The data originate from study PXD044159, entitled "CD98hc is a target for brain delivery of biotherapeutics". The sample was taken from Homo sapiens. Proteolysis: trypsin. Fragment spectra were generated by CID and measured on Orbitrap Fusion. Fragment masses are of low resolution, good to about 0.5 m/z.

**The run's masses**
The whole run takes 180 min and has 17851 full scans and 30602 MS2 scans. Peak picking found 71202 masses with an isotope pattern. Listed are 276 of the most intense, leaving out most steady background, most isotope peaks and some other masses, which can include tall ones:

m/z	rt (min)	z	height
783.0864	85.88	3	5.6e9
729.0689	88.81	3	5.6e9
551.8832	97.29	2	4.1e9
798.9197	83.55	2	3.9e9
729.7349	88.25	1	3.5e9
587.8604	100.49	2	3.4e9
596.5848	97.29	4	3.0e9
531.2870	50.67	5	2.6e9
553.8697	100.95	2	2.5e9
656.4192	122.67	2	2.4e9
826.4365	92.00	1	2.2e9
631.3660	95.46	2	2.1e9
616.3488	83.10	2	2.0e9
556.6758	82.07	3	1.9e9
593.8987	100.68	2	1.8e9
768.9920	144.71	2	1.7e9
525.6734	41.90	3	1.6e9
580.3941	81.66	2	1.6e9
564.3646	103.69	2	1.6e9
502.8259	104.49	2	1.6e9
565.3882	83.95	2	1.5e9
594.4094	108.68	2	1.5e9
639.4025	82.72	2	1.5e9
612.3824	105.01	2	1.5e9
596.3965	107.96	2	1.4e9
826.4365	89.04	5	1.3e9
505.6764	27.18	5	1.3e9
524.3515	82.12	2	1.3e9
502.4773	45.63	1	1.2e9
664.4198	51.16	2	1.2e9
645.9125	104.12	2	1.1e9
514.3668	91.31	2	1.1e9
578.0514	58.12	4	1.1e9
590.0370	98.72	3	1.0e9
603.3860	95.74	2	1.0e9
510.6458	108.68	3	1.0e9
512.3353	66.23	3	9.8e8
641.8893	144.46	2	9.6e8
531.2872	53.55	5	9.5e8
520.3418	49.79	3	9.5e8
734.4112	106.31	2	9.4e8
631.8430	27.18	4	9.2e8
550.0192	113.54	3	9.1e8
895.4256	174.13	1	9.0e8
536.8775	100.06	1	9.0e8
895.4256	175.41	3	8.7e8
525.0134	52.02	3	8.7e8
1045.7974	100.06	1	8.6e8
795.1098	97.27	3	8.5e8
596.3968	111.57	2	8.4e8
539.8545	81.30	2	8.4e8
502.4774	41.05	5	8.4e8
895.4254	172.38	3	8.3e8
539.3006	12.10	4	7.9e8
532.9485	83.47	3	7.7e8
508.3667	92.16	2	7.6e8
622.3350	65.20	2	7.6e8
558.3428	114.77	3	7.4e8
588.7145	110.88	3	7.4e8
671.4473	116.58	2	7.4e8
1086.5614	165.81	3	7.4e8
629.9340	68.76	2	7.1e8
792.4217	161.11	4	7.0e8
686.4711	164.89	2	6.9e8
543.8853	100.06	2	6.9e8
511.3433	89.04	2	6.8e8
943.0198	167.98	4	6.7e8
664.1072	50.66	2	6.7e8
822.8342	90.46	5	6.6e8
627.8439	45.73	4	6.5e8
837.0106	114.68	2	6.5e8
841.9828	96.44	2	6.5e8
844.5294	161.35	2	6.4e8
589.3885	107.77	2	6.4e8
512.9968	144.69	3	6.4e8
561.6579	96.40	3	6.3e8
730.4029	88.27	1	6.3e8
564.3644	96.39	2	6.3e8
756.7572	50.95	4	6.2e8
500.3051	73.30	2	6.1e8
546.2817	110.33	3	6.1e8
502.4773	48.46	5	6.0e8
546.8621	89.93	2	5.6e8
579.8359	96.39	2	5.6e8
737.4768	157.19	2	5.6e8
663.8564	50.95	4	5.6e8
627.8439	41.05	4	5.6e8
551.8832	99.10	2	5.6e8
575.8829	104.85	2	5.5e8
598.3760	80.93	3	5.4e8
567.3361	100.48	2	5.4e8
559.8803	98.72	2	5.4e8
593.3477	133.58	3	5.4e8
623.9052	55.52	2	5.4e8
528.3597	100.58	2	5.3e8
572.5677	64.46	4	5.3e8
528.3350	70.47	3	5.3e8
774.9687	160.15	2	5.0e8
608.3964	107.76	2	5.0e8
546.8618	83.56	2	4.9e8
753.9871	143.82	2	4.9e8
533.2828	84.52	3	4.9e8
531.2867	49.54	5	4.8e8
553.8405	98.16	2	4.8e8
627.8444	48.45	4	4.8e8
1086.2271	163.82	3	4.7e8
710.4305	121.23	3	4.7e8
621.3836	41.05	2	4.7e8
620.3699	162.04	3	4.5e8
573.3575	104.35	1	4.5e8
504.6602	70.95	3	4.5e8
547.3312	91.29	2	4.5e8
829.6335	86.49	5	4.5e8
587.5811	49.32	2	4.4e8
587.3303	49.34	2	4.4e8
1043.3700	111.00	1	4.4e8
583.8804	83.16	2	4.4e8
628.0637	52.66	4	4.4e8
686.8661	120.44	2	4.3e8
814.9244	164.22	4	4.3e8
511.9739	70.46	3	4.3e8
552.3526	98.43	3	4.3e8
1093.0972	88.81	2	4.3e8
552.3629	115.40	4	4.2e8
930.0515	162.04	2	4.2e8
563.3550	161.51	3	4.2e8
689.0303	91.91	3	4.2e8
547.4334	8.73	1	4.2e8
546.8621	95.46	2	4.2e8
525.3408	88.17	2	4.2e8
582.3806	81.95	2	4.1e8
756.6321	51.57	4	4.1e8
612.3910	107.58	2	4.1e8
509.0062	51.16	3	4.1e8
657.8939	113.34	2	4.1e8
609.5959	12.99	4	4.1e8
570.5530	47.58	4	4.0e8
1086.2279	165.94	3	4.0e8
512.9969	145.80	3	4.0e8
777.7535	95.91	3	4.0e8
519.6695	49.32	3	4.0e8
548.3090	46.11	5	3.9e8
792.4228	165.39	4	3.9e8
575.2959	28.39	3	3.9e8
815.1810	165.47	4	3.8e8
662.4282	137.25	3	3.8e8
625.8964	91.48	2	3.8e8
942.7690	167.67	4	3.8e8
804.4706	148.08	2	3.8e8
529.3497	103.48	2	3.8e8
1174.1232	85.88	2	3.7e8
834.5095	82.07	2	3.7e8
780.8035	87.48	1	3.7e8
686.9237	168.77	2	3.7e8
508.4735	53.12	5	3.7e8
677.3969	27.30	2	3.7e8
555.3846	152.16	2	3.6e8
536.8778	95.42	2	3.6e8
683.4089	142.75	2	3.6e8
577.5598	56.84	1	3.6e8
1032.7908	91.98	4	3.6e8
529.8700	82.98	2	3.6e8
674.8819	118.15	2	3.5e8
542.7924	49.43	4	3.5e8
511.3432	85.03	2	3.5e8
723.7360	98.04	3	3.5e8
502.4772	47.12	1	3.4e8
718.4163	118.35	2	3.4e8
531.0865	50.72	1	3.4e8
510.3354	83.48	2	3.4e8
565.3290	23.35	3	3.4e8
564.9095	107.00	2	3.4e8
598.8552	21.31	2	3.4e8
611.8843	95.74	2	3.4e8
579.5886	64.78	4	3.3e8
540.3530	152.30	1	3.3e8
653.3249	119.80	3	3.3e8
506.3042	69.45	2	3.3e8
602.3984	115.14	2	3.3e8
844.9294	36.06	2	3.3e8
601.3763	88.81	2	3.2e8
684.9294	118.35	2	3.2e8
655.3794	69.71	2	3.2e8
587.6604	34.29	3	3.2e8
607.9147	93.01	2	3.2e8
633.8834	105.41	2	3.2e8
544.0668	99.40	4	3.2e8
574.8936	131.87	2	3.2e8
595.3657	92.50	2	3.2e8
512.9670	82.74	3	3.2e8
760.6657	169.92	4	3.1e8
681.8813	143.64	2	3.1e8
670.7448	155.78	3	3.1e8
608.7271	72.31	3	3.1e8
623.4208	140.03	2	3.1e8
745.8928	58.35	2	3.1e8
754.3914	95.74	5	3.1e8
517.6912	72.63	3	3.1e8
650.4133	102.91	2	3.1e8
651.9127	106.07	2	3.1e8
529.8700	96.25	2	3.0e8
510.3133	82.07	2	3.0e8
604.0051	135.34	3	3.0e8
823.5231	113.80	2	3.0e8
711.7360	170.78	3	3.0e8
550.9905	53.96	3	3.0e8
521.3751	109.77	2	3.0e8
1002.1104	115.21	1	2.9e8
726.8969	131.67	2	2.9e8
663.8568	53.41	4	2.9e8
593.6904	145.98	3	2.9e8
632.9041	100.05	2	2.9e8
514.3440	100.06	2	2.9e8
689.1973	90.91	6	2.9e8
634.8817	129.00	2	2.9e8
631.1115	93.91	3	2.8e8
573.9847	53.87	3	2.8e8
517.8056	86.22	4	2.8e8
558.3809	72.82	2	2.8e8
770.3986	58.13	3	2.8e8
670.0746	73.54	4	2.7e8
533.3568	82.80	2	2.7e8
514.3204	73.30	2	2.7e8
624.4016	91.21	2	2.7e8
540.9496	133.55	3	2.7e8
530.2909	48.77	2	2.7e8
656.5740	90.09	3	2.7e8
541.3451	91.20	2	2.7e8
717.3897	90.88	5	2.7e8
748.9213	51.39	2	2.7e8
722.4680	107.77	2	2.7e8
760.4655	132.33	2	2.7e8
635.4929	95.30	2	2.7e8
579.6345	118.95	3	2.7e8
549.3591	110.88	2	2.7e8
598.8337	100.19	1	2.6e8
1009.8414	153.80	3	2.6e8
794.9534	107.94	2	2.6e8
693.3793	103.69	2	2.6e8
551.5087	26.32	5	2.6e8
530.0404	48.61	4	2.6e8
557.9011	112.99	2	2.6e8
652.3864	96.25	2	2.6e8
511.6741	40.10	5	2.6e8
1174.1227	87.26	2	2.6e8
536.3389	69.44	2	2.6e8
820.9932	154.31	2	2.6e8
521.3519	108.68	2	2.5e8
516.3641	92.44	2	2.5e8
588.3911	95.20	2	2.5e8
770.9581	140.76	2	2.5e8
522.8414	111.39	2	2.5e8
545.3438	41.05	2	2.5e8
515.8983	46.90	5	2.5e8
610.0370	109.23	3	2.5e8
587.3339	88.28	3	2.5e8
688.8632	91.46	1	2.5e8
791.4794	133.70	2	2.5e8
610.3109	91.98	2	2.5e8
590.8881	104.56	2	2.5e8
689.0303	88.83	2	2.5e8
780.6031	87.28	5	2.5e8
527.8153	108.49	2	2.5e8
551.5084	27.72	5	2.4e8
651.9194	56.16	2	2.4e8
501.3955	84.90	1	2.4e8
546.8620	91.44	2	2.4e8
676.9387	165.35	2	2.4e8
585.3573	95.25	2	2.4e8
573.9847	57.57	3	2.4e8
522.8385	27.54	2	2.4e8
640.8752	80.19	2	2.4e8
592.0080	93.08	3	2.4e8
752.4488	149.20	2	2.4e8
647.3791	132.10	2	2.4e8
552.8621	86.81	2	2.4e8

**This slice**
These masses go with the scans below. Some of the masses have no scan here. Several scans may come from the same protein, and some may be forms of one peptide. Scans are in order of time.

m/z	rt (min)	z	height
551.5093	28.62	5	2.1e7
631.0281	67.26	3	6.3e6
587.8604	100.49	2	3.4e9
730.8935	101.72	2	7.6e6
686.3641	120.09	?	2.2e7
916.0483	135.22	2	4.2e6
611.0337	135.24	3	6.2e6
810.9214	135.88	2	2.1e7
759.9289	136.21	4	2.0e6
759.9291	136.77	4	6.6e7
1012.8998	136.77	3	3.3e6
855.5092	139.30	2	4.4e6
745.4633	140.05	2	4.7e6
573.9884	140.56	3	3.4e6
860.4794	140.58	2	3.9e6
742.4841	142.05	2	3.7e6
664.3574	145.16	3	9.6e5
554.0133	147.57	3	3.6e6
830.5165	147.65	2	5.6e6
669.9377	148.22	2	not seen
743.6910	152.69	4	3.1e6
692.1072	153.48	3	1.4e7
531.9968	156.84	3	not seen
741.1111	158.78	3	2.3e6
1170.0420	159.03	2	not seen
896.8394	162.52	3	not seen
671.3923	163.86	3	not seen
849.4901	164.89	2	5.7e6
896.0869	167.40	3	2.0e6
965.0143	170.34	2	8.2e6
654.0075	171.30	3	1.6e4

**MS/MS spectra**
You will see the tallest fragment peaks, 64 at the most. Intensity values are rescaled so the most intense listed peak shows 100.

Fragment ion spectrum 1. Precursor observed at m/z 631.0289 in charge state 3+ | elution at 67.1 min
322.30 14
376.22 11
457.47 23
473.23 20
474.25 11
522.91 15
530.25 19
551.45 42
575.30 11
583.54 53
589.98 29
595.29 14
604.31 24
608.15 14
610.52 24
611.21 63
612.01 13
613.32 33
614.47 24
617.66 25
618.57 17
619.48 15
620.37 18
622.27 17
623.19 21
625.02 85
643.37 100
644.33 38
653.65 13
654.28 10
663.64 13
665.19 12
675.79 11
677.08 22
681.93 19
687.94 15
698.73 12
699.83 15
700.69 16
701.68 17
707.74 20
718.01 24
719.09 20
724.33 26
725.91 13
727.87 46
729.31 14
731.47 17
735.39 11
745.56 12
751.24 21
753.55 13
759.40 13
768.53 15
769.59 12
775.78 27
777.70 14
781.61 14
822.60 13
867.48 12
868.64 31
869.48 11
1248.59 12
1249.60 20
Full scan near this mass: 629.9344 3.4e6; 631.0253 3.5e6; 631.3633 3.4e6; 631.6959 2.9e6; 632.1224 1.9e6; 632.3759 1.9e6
Proposed sequence: no confident match

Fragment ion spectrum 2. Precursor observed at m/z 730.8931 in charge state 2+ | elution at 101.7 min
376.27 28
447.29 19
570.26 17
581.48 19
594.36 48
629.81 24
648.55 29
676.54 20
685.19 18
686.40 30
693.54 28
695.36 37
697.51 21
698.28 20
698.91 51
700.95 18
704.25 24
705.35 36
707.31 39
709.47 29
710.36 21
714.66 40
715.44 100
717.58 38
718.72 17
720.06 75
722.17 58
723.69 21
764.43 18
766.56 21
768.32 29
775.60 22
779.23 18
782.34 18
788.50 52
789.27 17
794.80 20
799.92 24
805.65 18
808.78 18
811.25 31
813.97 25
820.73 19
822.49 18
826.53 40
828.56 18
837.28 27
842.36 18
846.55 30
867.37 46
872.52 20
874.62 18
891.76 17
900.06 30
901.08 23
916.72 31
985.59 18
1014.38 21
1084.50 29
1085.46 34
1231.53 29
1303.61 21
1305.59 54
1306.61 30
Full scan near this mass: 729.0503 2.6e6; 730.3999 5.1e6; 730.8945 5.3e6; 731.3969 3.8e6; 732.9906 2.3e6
Proposed sequence: (tmt)-FC(cam)C(cam)AVFAK(tmt) (confidence 99%)
Protein: Schlafen family member 5 (SLFN5, Q08AF3) (or a close relative)
Ion assignments: y1 = 376.27, y2 = 447.29, y3 = 594.36, y4 = 693.54, y5 = 764.43, y7 = 1084.50, b4 = 768.32, b5 = 867.37, b6 = 1014.38, b7 = 1085.46, prec-H2O(2+) = 722.17

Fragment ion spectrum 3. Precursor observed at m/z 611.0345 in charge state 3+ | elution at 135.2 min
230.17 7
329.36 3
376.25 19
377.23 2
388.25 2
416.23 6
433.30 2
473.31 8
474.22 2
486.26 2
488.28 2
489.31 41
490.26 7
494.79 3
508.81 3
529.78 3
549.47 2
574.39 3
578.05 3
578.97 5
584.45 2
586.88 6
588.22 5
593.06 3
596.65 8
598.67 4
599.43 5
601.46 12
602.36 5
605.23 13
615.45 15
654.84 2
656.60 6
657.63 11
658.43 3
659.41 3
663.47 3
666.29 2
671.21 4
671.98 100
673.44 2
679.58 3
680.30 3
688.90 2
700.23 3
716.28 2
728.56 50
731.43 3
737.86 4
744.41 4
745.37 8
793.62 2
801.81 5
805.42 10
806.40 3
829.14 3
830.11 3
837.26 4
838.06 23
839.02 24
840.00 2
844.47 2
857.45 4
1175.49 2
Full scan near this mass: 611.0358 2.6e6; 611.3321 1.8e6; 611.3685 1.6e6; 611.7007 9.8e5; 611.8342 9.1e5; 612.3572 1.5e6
Proposed sequence: (tmt)-AVC(cam)ALLNSGGGIIK(tmt) (confidence 99%)
Protein: Schlafen family member 5 (SLFN5, Q08AF3)
Ion assignments: y1 = 376.25, y2 = 489.31, y4 = 659.41, b5 = 744.41, b6 = 857.45, b7(2+) = 486.26, b8(2+) = 529.78, b10(2+) = 586.88, b11(2+) = 615.45, b12(2+) = 671.98, b13(2+) = 728.56, prec-H2O(3+) = 605.23, y1 13C = 377.23, y2 13C = 490.26

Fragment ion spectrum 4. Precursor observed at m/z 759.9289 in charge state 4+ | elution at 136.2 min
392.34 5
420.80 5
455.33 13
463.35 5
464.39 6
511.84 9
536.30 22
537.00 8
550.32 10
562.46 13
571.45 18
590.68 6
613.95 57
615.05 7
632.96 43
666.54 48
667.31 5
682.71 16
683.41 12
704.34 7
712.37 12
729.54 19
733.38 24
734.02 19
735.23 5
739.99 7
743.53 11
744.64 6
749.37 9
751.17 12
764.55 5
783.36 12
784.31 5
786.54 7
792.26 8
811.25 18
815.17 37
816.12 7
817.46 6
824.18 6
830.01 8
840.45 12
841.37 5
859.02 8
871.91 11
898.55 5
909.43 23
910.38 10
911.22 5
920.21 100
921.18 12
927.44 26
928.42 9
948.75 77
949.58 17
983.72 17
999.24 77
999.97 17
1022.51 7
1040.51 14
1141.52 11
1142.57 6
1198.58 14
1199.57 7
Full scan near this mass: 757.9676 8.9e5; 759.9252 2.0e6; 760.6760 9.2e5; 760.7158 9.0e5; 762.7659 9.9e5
Proposed sequence: (tmt)-FSTFAGSITGPLYTHRPPITISSK(tmt) (confidence 99%)
Protein: Neurofilament medium polypeptide (NEFM, P07197)
Ion assignments: y2 = 463.35, y3 = 550.32, y5 = 764.55, y8(2+) = 536.30, y12(2+) = 815.17, y13(2+) = 871.91, y14(2+) = 920.21, y14(3+) = 613.95, y15(2+) = 948.75, y15(3+) = 632.96, y16(2+) = 999.24, y16(3+) = 666.54, b4 = 712.37, b5 = 783.36, b6 = 840.45, b7 = 927.44, b8 = 1040.51, b9 = 1141.52, b10 = 1198.58, b16(2+) = 983.72, b20(3+) = 792.26, b21(3+) = 830.01, b7-H2O = 909.43, b8-H2O = 1022.51, y18(3+) or y11(2+) = 733.38, b5 13C = 784.31, b6 13C = 841.37, b7-H2O 13C = 910.38, b7 13C = 928.42, b9 13C = 1142.57, b10 13C = 1199.57

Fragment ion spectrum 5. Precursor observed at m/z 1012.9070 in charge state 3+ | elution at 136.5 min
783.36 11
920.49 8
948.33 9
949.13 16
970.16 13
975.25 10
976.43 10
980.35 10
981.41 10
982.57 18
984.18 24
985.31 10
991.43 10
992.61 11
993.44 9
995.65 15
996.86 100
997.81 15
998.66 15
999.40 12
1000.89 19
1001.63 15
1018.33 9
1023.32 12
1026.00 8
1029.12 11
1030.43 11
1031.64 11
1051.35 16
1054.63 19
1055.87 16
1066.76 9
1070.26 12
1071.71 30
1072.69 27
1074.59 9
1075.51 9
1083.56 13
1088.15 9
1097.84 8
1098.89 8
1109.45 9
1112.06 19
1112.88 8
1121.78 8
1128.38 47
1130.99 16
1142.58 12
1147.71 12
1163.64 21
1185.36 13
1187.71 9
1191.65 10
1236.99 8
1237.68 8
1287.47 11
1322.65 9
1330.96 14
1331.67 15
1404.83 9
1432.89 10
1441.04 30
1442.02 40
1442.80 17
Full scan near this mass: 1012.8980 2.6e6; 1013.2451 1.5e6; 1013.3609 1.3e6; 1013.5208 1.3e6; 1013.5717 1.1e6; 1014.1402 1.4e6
Proposed sequence: (tmt)-FSTFAGSITGPLYTHRPPITISSK(tmt) (confidence 99%)
Protein: Neurofilament medium polypeptide (NEFM, P07197)
Ion assignments: y8 = 1071.71, y16(2+) = 999.40, y21(2+) = 1236.99, y22(2+) = 1287.47, y23(2+) = 1330.96, b5 = 783.36, b20(2+) = 1187.71

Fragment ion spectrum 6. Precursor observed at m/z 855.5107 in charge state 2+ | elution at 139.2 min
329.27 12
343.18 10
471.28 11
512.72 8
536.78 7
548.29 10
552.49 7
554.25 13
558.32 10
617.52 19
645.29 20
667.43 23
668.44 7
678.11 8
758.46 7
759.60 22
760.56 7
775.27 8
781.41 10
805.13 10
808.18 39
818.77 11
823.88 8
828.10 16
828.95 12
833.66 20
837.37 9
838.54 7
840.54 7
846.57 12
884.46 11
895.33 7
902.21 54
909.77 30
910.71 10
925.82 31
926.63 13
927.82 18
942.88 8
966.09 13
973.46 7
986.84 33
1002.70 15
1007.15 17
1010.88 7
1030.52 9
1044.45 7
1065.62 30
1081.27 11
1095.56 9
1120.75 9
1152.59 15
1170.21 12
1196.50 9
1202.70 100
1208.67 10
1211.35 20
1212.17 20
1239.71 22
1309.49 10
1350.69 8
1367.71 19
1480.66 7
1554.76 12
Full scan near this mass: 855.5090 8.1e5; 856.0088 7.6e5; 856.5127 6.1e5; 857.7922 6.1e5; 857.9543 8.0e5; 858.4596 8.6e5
Proposed sequence: (tmt)-LQSSPNPAALLTLR (confidence 90%)
Protein: Dedicator of cytokinesis protein 6 (DOCK6, Q96HP0)
Ion assignments: y10 = 1065.62, y11 = 1152.59, y12 = 1239.71, y13 = 1367.71, b1 = 343.18, b2 = 471.28, b3 = 558.32, b4 = 645.29, b9 = 1095.56, b10 = 1208.67, y13-NH3 = 1350.69, prec-H2O(2+) = 846.57

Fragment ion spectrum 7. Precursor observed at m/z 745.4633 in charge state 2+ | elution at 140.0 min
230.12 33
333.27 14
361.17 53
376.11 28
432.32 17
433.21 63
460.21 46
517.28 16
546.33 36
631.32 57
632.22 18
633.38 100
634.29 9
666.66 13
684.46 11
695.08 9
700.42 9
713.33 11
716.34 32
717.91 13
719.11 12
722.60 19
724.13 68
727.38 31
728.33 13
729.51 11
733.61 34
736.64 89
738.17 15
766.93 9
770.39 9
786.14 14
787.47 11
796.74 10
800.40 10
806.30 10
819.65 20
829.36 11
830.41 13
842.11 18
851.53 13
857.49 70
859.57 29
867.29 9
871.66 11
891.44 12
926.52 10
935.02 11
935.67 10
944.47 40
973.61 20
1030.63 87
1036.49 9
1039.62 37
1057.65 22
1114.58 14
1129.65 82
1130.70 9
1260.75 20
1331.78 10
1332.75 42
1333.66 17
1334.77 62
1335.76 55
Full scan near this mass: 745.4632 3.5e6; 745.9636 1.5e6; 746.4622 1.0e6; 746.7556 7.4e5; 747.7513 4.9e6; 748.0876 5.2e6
Proposed sequence: (tmt)-MVGNLLSLGK(tmt) (confidence 99%)
Protein: F-box only protein 21 (FBXO21, O94952)
Ion assignments: y1 = 376.11, y2 = 433.21, y3 = 546.33, y4 = 633.38, y6 = 859.57, y7 = 973.61, y8 = 1030.63, y9 = 1129.65, b1 = 361.17, b2 = 460.21, b3 = 517.28, b4 = 631.32, b6 = 857.49, b7 = 944.47, b8 = 1057.65, b9 = 1114.58, b5-NH3 = 727.38, b7-H2O = 926.52, b8-H2O = 1039.62, a1 = 333.27, a2 = 432.32, prec-H2O(2+) = 736.64, b4 13C = 632.22, y4 13C = 634.29, b5-NH3 13C = 728.33, y9 13C = 1130.70

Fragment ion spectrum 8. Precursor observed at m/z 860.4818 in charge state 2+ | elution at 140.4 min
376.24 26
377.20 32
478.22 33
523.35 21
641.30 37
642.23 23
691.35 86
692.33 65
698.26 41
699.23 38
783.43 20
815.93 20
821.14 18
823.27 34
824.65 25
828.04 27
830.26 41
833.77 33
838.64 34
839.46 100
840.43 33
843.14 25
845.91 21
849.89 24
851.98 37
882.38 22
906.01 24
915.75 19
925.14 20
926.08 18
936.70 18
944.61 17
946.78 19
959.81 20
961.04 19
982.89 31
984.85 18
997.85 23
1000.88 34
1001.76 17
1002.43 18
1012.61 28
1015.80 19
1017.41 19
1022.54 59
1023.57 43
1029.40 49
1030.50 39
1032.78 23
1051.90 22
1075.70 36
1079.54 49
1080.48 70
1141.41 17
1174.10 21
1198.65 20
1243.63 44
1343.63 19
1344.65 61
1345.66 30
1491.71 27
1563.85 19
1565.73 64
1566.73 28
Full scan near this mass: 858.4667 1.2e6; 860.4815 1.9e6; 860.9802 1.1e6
Proposed sequence: (tmt)-FTYGPSFPAFK(tmt) (confidence 99%)
Protein: Ral GTPase-activating protein subunit beta (RALGAPB, Q86X10)
Ion assignments: y1 = 376.24, y2 = 523.35, y4 = 691.35, y5 = 838.64, y7 = 1022.54, y8 = 1079.54, y10 = 1343.63, b1 = 377.20, b2 = 478.22, b3 = 641.30, b4 = 698.26, b6 = 882.38, b7 = 1029.40, b10 = 1344.65, y7 13C = 1023.57, b7 13C = 1030.50, b10 13C = 1345.66

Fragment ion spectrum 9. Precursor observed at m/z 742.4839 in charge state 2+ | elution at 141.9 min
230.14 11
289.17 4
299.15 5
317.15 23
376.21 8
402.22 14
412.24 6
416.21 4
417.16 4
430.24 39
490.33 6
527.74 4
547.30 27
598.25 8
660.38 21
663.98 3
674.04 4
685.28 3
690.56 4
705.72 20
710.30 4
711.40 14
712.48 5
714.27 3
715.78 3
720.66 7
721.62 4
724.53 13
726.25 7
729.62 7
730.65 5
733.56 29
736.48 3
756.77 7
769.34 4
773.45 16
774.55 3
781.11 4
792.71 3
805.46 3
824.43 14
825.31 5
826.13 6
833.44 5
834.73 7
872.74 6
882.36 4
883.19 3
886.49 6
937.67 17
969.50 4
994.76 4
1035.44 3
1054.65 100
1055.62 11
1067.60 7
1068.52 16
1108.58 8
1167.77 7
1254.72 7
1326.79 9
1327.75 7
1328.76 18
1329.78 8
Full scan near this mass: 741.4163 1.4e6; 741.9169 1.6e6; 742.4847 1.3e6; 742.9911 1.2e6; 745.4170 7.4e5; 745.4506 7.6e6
Proposed sequence: (tmt)-SIPALLLGNK(tmt) (confidence 99%)
Protein: Ras-like protein family member 12 (RASL12, Q9NYN1)
Ion assignments: y1 = 376.21, y2 = 490.33, y3 = 547.30, y4 = 660.38, y5 = 773.45, y6 = 886.49, y8 = 1054.65, y9 = 1167.77, b1 = 317.15, b2 = 430.24, b4 = 598.25, b5 = 711.40, b6 = 824.43, b7 = 937.67, b9 = 1108.58, b2-H2O = 412.24, a1 = 289.17, a2 = 402.22, prec-H2O(2+) = 733.56, b5 13C = 712.48, y5 13C = 774.55, b6 13C = 825.31, y8 13C = 1055.62

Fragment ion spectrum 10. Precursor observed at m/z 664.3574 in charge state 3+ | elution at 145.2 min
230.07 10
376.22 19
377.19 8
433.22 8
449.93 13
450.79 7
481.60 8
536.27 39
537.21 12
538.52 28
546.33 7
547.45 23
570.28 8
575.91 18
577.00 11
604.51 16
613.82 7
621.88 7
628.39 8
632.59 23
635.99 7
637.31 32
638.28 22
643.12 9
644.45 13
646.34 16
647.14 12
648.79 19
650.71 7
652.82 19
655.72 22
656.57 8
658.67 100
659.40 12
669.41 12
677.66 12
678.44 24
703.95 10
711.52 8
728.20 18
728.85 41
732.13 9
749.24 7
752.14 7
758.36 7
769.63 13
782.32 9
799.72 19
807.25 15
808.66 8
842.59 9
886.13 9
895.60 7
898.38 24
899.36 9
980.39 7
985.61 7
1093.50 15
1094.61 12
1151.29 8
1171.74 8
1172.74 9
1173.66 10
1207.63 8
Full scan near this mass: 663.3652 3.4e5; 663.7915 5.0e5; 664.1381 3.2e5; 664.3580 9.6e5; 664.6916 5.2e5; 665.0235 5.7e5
Proposed sequence: HRVMEVMPLMYDLK(tmt) (confidence 45%)
Protein: Pyruvate dehydrogenase phosphatase regulatory subunit, mitochondrial (PDPR, Q8NCN5), if the peptide is right
Ion assignments: y1 = 376.22, y5 = 898.38, y5(2+) = 449.93, b8 = 980.39, b9 = 1093.50, b9(2+) = 547.45, b13(2+) = 808.66, b7-H2O(2+) = 433.22, b8-H2O(2+) = 481.60, b10-NH3 = 1207.63, y3 or b10-NH3(2+) = 604.51, prec-H2O(3+) = 658.67, y5 13C = 899.36, b9 13C = 1094.61

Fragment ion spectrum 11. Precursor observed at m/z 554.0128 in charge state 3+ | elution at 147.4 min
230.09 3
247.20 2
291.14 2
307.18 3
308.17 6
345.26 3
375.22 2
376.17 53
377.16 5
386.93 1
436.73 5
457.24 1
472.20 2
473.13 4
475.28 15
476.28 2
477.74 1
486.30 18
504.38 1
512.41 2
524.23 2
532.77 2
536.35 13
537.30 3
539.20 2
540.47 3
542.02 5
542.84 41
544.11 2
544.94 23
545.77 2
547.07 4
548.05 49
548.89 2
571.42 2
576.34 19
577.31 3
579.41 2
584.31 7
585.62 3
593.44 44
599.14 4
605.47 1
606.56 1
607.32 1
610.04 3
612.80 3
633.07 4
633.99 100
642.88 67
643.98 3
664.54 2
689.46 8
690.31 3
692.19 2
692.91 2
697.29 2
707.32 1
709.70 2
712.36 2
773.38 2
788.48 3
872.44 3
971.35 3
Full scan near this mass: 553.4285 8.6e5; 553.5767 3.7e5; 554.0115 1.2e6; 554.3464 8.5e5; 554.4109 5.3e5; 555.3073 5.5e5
Proposed sequence: (tmt)-NLMNAVVLTVK(tmt) (confidence 99%)
Protein: Catenin alpha-2 (CTNNA2, P26232)
Ion assignments: y1 = 376.17, y2 = 475.28, y3 = 576.34, y4 = 689.46, y4(2+) = 345.26, y5 = 788.48, b5 = 773.38, b6 = 872.44, b6(2+) = 436.73, b7(2+) = 486.30, b8(2+) = 542.84, b9(2+) = 593.44, b10(2+) = 642.88, b9-H2O(2+) = 584.31, b10-H2O(2+) = 633.99, prec-H2O(3+) = 548.05, y1 13C = 377.16, y2 13C = 476.28, y3 13C = 577.31, y4 13C = 690.31

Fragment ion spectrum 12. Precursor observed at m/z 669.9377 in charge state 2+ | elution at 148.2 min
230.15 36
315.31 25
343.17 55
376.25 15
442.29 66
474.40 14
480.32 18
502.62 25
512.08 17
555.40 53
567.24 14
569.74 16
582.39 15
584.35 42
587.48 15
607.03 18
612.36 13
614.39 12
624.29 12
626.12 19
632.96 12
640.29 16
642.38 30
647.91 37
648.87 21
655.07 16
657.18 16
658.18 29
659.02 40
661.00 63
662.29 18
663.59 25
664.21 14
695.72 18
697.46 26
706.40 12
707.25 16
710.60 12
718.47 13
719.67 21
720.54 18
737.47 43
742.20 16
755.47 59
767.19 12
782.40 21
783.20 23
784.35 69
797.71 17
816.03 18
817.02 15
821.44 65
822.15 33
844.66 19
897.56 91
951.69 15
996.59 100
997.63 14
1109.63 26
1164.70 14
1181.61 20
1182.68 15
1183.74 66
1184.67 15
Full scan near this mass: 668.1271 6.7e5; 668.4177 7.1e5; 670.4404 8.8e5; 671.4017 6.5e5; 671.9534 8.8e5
Proposed sequence: (tmt)-LVLSLPVNVR (confidence 99%)
Protein: DBH-like monooxygenase protein 1 (MOXD1, Q6UVY6)
Ion assignments: y5 = 584.35, y6 = 697.46, y7 = 784.35, y8 = 897.56, y9 = 996.59, b1 = 343.17, b2 = 442.29, b3 = 555.40, b4 = 642.38, b5 = 755.47, b7 = 951.69, b9 = 1164.70, b5-H2O = 737.47, a1 = 315.31, a4 = 614.39, prec-H2O(2+) = 661.00, y9 13C = 997.63

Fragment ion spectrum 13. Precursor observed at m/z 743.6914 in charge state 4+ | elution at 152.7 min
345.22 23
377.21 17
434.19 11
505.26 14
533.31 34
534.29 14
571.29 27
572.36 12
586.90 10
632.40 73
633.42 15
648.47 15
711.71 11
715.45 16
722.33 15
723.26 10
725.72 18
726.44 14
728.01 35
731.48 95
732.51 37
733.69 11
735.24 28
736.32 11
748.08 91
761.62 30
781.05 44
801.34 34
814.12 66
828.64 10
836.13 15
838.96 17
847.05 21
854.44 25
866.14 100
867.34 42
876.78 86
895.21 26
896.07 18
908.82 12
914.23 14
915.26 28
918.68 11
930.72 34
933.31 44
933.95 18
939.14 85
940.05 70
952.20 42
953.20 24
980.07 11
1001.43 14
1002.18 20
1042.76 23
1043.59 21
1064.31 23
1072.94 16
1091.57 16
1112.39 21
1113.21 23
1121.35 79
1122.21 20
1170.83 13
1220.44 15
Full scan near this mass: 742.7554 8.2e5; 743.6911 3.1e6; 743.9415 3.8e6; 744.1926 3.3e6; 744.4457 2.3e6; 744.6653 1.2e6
Proposed sequence: (tmt)-FGVVVPPAVAGARPELLVVGSRPELGR (confidence 99%)
Protein: Laforin (EPM2A, O95278)
Ion assignments: y3 = 345.22, y5 = 571.29, y14(2+) = 761.62, y18(2+) = 939.14, y21(2+) = 1072.94, y22(2+) = 1121.35, y22(3+) = 748.08, y23(2+) = 1170.83, y23(3+) = 781.05, y24(2+) = 1220.44, y24(3+) = 814.12, b1 = 377.21, b2 = 434.19, b3 = 533.31, b4 = 632.40, b5 = 731.48, b6 = 828.64, b15(2+) = 838.96, b17(2+) = 952.20, b22(3+) = 801.34, b24(3+) = 876.78, b26(3+) = 933.31, y8-NH3 = 854.44, a3 = 505.26, y26(3+) or y16-H2O(2+) = 866.14, b3 13C = 534.29, y5 13C = 572.36, b4 13C = 633.42, b5 13C = 732.51

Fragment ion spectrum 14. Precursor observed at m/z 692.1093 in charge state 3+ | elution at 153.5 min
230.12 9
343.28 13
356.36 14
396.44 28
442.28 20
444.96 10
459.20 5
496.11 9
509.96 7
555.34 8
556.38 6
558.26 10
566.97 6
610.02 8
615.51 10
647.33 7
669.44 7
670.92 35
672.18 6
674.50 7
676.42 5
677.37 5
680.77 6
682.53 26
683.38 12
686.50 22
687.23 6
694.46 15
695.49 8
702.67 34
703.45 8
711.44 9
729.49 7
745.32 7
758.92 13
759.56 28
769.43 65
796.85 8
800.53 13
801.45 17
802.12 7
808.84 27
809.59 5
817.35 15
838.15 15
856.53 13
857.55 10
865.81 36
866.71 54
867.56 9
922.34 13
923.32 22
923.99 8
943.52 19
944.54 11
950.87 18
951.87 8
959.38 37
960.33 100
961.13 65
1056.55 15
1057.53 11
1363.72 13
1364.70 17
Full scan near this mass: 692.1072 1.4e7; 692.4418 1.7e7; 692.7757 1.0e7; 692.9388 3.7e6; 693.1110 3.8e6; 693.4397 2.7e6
Proposed sequence: (tmt)-LVIRPPIISGQIVNLGR (confidence 99%)
Protein: Dedicator of cytokinesis protein 6 (DOCK6, Q96HP0)
Ion assignments: y4 = 459.20, y4(2+) = 230.12, y5 = 558.26, y9 = 943.52, y10 = 1056.55, y13 = 1363.72, y13(2+) = 682.53, y15(2+) = 817.35, y16(2+) = 866.71, b1 = 343.28, b2 = 442.28, b3 = 555.34, b4 = 711.44, b4(2+) = 356.36, b7(2+) = 509.96, b9(2+) = 610.02, b11(2+) = 702.67, b12(2+) = 758.92, b14(2+) = 865.81, b15(2+) = 922.34, b16(2+) = 950.87, b4-NH3 = 694.46, y8 or b14-H2O(2+) = 856.53, b4-NH3 13C = 695.49, y9 13C = 944.54, y10 13C = 1057.53

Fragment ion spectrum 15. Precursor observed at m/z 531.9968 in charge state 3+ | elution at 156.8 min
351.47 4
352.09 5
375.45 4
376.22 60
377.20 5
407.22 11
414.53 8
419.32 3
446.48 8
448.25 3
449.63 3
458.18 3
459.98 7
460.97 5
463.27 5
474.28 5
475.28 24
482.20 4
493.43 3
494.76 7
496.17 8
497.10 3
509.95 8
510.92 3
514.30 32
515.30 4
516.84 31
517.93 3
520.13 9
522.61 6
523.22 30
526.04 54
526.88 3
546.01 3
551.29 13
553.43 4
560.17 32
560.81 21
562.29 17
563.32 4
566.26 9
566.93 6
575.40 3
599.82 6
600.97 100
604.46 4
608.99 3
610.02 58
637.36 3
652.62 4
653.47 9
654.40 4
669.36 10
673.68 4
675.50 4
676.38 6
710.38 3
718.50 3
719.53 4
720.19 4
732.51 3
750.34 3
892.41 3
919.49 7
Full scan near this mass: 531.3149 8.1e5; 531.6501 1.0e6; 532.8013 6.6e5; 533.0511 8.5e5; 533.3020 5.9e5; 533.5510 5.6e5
Proposed sequence: (tmt)-YALVWGLSVK(tmt) (confidence 99%)
Protein: Developmentally-regulated GTP-binding protein 1 (DRG1, Q9Y295)
Ion assignments: y1 = 376.22, y2 = 475.28, y3 = 562.29, y4 = 675.50, y5 = 732.51, y8(2+) = 566.26, b4 = 676.38, b6 = 919.49, b7(2+) = 516.84, b8(2+) = 560.17, b9(2+) = 610.02, b8-H2O(2+) = 551.29, b9-H2O(2+) or y9(2+) = 600.97, prec-H2O(3+) = 526.04, y1 13C = 377.20, y3 13C = 563.32

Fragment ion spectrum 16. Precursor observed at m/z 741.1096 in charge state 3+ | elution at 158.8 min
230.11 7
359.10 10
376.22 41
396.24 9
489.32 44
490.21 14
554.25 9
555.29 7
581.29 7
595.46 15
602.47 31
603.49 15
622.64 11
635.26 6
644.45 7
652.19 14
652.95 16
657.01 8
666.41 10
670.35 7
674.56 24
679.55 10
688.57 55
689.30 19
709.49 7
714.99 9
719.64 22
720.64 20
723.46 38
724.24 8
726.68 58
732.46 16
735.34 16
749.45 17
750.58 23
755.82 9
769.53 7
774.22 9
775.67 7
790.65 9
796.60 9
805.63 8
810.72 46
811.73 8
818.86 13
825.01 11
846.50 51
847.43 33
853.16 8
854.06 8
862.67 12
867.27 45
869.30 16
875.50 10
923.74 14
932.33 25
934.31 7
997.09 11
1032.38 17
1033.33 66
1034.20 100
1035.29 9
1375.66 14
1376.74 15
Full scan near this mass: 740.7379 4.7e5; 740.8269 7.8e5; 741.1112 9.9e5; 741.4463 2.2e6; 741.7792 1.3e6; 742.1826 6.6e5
Proposed sequence: (tmt)-EIYRPVTTWPFIIK(tmt) (confidence 99%)
Protein: DBH-like monooxygenase protein 1 (MOXD1, Q6UVY6)
Ion assignments: y1 = 376.22, y2 = 489.32, y3 = 602.47, y4 = 749.45, y5 = 846.50, y12(2+) = 875.50, y13(2+) = 932.33, b1 = 359.10, b3 = 635.26, b4(2+) = 396.24, b8(2+) = 595.46, b9 = 1375.66, b9(2+) = 688.57, b11(2+) = 810.72, b12(2+) = 867.27, y4-NH3 = 732.46, b9-H2O(2+) = 679.55, b13(2+) or y13-NH3(2+) = 923.74, prec-H2O(3+) = 735.34, y2 13C = 490.21, y3 13C = 603.49, y5 13C = 847.43

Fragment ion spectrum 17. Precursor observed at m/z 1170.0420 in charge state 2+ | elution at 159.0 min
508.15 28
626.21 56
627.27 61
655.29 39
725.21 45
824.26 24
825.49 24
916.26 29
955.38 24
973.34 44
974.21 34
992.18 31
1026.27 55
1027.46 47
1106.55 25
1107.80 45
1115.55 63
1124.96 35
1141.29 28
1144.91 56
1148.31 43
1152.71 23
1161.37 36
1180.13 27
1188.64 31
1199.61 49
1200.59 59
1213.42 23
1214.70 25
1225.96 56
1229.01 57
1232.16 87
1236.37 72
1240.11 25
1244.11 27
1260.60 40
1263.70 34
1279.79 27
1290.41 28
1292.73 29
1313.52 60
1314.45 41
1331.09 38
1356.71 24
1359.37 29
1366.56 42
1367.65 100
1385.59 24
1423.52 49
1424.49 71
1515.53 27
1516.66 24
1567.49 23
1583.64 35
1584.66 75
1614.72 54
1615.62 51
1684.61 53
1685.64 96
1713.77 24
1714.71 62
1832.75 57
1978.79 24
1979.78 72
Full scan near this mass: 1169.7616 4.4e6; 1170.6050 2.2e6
Proposed sequence: (tmt)-MFFTC(cam)GPNEAMVVSGFC(cam)R (confidence 99%)
Protein: Flotillin-1 (FLOT1, O75955)
Ion assignments: y5 = 626.21, y6 = 725.21, y7 = 824.26, y9 = 1026.27, y12 = 1366.56, y13 = 1423.52, y14 = 1583.64, y15 = 1684.61, y17 = 1978.79, b2 = 508.15, b3 = 655.29, b6 = 973.34, b9 = 1313.52, b11 = 1515.53, b12 = 1614.72, b13 = 1713.77, a3 = 627.27, b5 or y16(2+) = 916.26, y8 or b6-H2O = 955.38, b6 13C = 974.21, b9 13C = 1314.45, b11 13C = 1516.66, b12 13C = 1615.62

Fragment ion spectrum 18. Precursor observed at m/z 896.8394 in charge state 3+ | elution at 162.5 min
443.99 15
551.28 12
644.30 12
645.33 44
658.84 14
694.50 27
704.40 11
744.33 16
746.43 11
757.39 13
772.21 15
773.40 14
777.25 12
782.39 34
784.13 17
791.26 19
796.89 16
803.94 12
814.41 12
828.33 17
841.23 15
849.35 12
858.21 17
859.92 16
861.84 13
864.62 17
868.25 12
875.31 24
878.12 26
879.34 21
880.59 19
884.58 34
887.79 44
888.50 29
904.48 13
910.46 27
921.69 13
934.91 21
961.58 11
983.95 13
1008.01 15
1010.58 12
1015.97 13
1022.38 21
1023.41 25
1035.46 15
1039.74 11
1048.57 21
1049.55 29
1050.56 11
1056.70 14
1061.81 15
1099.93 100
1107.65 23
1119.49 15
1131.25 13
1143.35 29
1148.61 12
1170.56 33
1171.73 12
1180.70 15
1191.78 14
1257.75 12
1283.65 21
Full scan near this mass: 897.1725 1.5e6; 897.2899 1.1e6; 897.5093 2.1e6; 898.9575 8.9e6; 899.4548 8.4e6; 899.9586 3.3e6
Proposed sequence: (tmt)-VVLYSLGSAQSALFLQHGLATQR (confidence 99%)
Protein: Dedicator of cytokinesis protein 6 (DOCK6, Q96HP0)
Ion assignments: y6 = 645.33, y7 = 782.39, y8 = 910.46, y9 = 1023.41, y10 = 1170.56, y11 = 1283.65, y16(2+) = 864.62, y21(2+) = 1131.25, y22(2+) = 1180.70, b4 = 704.40, b6 = 904.48, b7 = 961.58, b8 = 1048.57, b19(2+) = 1107.65, b20(2+) = 1143.35, b22(2+) = 1257.75, b12-H2O(2+) = 694.50, y10 13C = 1171.73

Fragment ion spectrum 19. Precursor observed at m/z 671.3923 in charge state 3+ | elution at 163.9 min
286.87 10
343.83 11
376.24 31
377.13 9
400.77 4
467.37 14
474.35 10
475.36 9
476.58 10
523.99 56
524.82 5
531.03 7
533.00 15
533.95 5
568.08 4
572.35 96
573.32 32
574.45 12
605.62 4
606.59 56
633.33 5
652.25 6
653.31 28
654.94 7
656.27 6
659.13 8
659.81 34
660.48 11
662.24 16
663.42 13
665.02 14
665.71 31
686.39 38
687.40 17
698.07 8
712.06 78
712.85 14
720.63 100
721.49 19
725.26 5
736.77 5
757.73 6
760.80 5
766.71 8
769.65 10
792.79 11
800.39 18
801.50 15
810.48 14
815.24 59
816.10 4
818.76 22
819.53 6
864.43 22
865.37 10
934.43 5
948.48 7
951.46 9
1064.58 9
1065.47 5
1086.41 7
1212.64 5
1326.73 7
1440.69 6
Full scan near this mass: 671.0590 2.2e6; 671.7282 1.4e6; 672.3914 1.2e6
Proposed sequence: (tmt)-SLYSAISLFNNPVK(tmt) as its M+1 isotope (confidence 75%) or (tmt)-SLYSAISLFN(deam)NPVK(tmt) (confidence 10%)
Protein: Asporin (ASPN, Q9BXN1), if the peptide is right
Ion assignments (first sequence): y1 = 376.24, y3 = 572.35, y3(2+) = 286.87, y4 = 686.39, y4(2+) = 343.83, y5 = 800.39, y5(2+) = 400.77, y6(2+) = 474.35, y7(2+) = 531.03, b6 = 864.43, b7 = 951.46, b7(2+) = 476.58, b8 = 1064.58, b8(2+) = 533.00, b9(2+) = 606.59, b11(2+) = 720.63, b13(2+) = 818.76, b4-H2O = 662.24, b7-H2O(2+) = 467.37, b8-H2O(2+) = 523.99, a4 = 652.25, prec-H2O(3+) = 665.02, y1 13C = 377.13, y3 13C = 573.32, y4 13C = 687.40, b6 13C = 865.37, b8 13C = 1065.47

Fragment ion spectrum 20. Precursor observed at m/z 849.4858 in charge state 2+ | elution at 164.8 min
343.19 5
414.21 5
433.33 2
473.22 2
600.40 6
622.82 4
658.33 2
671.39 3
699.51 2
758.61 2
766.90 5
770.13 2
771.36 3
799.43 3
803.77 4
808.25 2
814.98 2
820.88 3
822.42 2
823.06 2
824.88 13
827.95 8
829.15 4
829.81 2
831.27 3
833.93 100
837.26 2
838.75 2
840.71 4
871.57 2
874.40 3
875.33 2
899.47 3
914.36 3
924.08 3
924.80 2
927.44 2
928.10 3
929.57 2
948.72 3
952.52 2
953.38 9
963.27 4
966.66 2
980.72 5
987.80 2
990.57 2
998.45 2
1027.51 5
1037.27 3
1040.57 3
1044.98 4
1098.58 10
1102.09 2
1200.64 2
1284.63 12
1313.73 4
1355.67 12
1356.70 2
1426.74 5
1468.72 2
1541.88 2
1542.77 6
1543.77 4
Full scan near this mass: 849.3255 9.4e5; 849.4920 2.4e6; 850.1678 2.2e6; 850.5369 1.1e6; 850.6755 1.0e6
Proposed sequence: (tmt)-LAWAQQLC(cam)LLPR (confidence 99%)
Protein: Ral GTPase-activating protein subunit beta (RALGAPB, Q86X10)
Ion assignments: y5 = 658.33, y8 = 1027.51, y9 = 1098.58, y10 = 1284.63, y11 = 1355.67, b1 = 343.19, b2 = 414.21, b3 = 600.40, b4 = 671.39, b5 = 799.43, b6 = 927.44, b7 = 1040.57, b8 = 1200.64, b9 = 1313.73, b10 = 1426.74, y11 13C = 1356.70

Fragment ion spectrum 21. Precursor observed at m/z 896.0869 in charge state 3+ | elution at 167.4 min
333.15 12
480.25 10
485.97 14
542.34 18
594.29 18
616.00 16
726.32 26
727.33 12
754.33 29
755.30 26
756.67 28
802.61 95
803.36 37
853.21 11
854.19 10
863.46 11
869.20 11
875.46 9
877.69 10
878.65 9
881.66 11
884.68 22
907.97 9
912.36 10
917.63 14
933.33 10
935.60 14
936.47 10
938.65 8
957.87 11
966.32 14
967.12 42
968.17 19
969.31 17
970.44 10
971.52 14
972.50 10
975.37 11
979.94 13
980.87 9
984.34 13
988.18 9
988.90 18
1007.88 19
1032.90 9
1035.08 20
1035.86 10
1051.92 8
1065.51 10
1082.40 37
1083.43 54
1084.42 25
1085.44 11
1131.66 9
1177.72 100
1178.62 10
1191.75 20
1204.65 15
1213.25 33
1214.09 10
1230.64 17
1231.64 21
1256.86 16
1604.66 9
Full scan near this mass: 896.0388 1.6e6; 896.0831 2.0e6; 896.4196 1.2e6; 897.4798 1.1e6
Proposed sequence: (tmt)-FTTM(ox)PFLFC(cam)N(deam)VNDVC(cam)NFASR (confidence 80%) or (tmt)-FTTMP(ox)FLFC(cam)N(deam)VNDVC(cam)NFASR (confidence 5%)
Protein: Collagen alpha-3(IV) chain (COL4A3, Q01955)
Ion assignments (first sequence): y3 = 333.15, y4 = 480.25, y5 = 594.29, y6 = 754.33, y7 = 853.21, y9 = 1082.40, b4 = 726.32, b7 = 1083.43, b8 = 1230.64, b11 = 1604.66, b13(2+) = 917.63, b14(2+) = 967.12, b17(2+) = 1177.72, b18(2+) = 1213.25, b19(2+) = 1256.86, b7-H2O = 1065.51, b14-H2O(2+) = 957.87, y13(2+) or b11(2+) = 802.61, b4 13C = 727.33, b7 13C = 1084.42

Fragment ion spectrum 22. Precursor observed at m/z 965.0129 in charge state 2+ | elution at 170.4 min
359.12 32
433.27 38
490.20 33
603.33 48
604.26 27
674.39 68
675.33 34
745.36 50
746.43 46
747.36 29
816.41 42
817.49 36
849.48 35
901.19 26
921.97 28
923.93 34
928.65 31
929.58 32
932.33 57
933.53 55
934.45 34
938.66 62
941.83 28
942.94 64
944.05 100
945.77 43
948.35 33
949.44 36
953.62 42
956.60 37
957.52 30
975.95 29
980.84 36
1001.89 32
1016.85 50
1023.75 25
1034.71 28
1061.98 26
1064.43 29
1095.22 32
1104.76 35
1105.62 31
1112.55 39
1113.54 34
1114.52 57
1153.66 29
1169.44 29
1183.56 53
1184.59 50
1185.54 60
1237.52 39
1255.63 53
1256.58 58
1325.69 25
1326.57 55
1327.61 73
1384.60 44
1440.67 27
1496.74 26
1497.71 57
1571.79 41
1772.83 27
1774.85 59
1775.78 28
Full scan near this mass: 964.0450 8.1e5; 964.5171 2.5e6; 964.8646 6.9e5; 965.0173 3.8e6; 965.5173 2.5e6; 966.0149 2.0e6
Proposed sequence: (tmt)-EMLAAAC(cam)Q(deam)MFLGK(tmt) (confidence 75%) or (tmt)-EMLAAAC(cam)QMFLGK(tmt) as its M+1 isotope (confidence 15%)
Protein: Flotillin-1 (FLOT1, O75955)
Ion assignments (first sequence): y2 = 433.27, y6 = 953.62, y7 = 1113.54, y8 = 1184.59, y9 = 1255.63, y10 = 1326.57, b1 = 359.12, b2 = 490.20, b3 = 603.33, b4 = 674.39, b5 = 745.36, b6 = 816.41, b11 = 1496.74, b4 13C = 675.33

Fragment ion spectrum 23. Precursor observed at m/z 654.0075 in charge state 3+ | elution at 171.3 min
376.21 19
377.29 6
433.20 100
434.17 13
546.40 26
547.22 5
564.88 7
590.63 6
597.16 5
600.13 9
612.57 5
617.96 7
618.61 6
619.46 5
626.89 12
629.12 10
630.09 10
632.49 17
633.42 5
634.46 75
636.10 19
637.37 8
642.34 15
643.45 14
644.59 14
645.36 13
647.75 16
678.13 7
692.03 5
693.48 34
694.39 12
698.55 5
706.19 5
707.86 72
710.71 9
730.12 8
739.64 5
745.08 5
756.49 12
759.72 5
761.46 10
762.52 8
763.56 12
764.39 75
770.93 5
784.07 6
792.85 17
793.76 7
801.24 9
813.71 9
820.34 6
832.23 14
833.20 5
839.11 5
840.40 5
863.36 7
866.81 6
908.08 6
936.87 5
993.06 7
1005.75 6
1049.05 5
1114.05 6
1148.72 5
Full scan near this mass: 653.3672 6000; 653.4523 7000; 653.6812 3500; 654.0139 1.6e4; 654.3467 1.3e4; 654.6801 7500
Proposed sequence: (tmt)-EM(ox)LAAAC(cam)QM(ox)FLGK(tmt) (confidence 99%)
Protein: Flotillin-1 (FLOT1, O75955)
Ion assignments: y1 = 376.21, y2 = 433.20, y3 = 546.40, y4 = 693.48, y5 = 840.40, y7(2+) = 564.88, y8(2+) = 600.13, y9(2+) = 636.10, y12(2+) = 801.24, b5 = 761.46, b6 = 832.23, b9(2+) = 634.46, b10(2+) = 707.86, b11(2+) = 764.39, y1 13C = 377.29, y2 13C = 434.17, y3 13C = 547.22, y4 13C = 694.39, b6 13C = 833.20

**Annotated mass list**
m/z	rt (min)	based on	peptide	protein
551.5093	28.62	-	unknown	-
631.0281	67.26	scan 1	unknown	-
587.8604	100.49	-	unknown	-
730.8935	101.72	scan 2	(tmt)-FC(cam)C(cam)AVFAK(tmt)	SLFN5 (or a close relative)
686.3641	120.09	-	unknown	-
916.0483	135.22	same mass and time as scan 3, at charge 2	(tmt)-AVC(cam)ALLNSGGGIIK(tmt)	SLFN5
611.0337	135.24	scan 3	(tmt)-AVC(cam)ALLNSGGGIIK(tmt)	SLFN5
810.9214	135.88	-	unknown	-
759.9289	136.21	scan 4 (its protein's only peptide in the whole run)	(tmt)-FSTFAGSITGPLYTHRPPITISSK(tmt)	NEFM (rests on one peptide)
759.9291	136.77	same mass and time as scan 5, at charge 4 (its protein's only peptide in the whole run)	(tmt)-FSTFAGSITGPLYTHRPPITISSK(tmt)	NEFM (rests on one peptide)
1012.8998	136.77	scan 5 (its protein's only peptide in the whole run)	(tmt)-FSTFAGSITGPLYTHRPPITISSK(tmt)	NEFM (rests on one peptide)
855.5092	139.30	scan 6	(tmt)-LQSSPNPAALLTLR	DOCK6
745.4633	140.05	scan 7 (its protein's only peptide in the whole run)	(tmt)-MVGNLLSLGK(tmt)	FBXO21 (rests on one peptide)
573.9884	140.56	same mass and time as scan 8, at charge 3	(tmt)-FTYGPSFPAFK(tmt)	RALGAPB
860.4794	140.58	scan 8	(tmt)-FTYGPSFPAFK(tmt)	RALGAPB
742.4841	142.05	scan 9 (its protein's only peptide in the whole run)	(tmt)-SIPALLLGNK(tmt)	RASL12 (rests on one peptide)
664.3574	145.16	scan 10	HRVMEVMPLMYDLK(tmt) (only a guess)	PDPR, if the peptide is right
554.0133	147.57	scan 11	(tmt)-NLMNAVVLTVK(tmt)	CTNNA2
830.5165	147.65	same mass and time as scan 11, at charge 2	(tmt)-NLMNAVVLTVK(tmt)	CTNNA2
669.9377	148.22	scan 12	(tmt)-LVLSLPVNVR	MOXD1
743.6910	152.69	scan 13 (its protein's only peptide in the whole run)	(tmt)-FGVVVPPAVAGARPELLVVGSRPELGR	EPM2A (rests on one peptide)
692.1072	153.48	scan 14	(tmt)-LVIRPPIISGQIVNLGR	DOCK6
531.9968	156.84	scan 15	(tmt)-YALVWGLSVK(tmt)	DRG1
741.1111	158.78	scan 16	(tmt)-EIYRPVTTWPFIIK(tmt)	MOXD1
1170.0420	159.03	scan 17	(tmt)-MFFTC(cam)GPNEAMVVSGFC(cam)R	FLOT1
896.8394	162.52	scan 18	(tmt)-VVLYSLGSAQSALFLQHGLATQR	DOCK6
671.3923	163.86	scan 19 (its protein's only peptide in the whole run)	(tmt)-SLYSAISLFNNPVK(tmt) as its M+1 isotope (uncertain)	ASPN, if the peptide is right (rests on one peptide)
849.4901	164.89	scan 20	(tmt)-LAWAQQLC(cam)LLPR	RALGAPB
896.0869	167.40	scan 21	(tmt)-FTTM(ox)PFLFC(cam)N(deam)VNDVC(cam)NFASR (site uncertain)	COL4A3
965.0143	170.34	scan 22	(tmt)-EMLAAAC(cam)Q(deam)MFLGK(tmt) (uncertain)	FLOT1
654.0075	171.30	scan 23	(tmt)-EM(ox)LAAAC(cam)QM(ox)FLGK(tmt)	FLOT1

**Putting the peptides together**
- Scans 2 and 3: 2 peptides of Schlafen family member 5 (SLFN5, Q08AF3). These scans cover residues 46-59 and 301-308 of its 891 residues. 1 of the peptides could also come from a close relative.
- Scans 6, 14 and 18: 3 peptides of Dedicator of cytokinesis protein 6 (DOCK6, Q96HP0). These scans cover residues 786-802, 1028-1041 and 1419-1441 of its 2047 residues.
- Scans 8 and 20: 2 peptides of Ral GTPase-activating protein subunit beta (RALGAPB, Q86X10). These scans cover residues 251-261 and 985-996 of its 1494 residues.
- Scans 12 and 16: 2 peptides of DBH-like monooxygenase protein 1 (MOXD1, Q6UVY6). These scans cover residues 497-510 and 540-549 of its 613 residues.
- Scans 17, 22 and 23: 2 peptides of Flotillin-1 (FLOT1, O75955). These scans cover residues 1-18 and 79-91 of its 427 residues.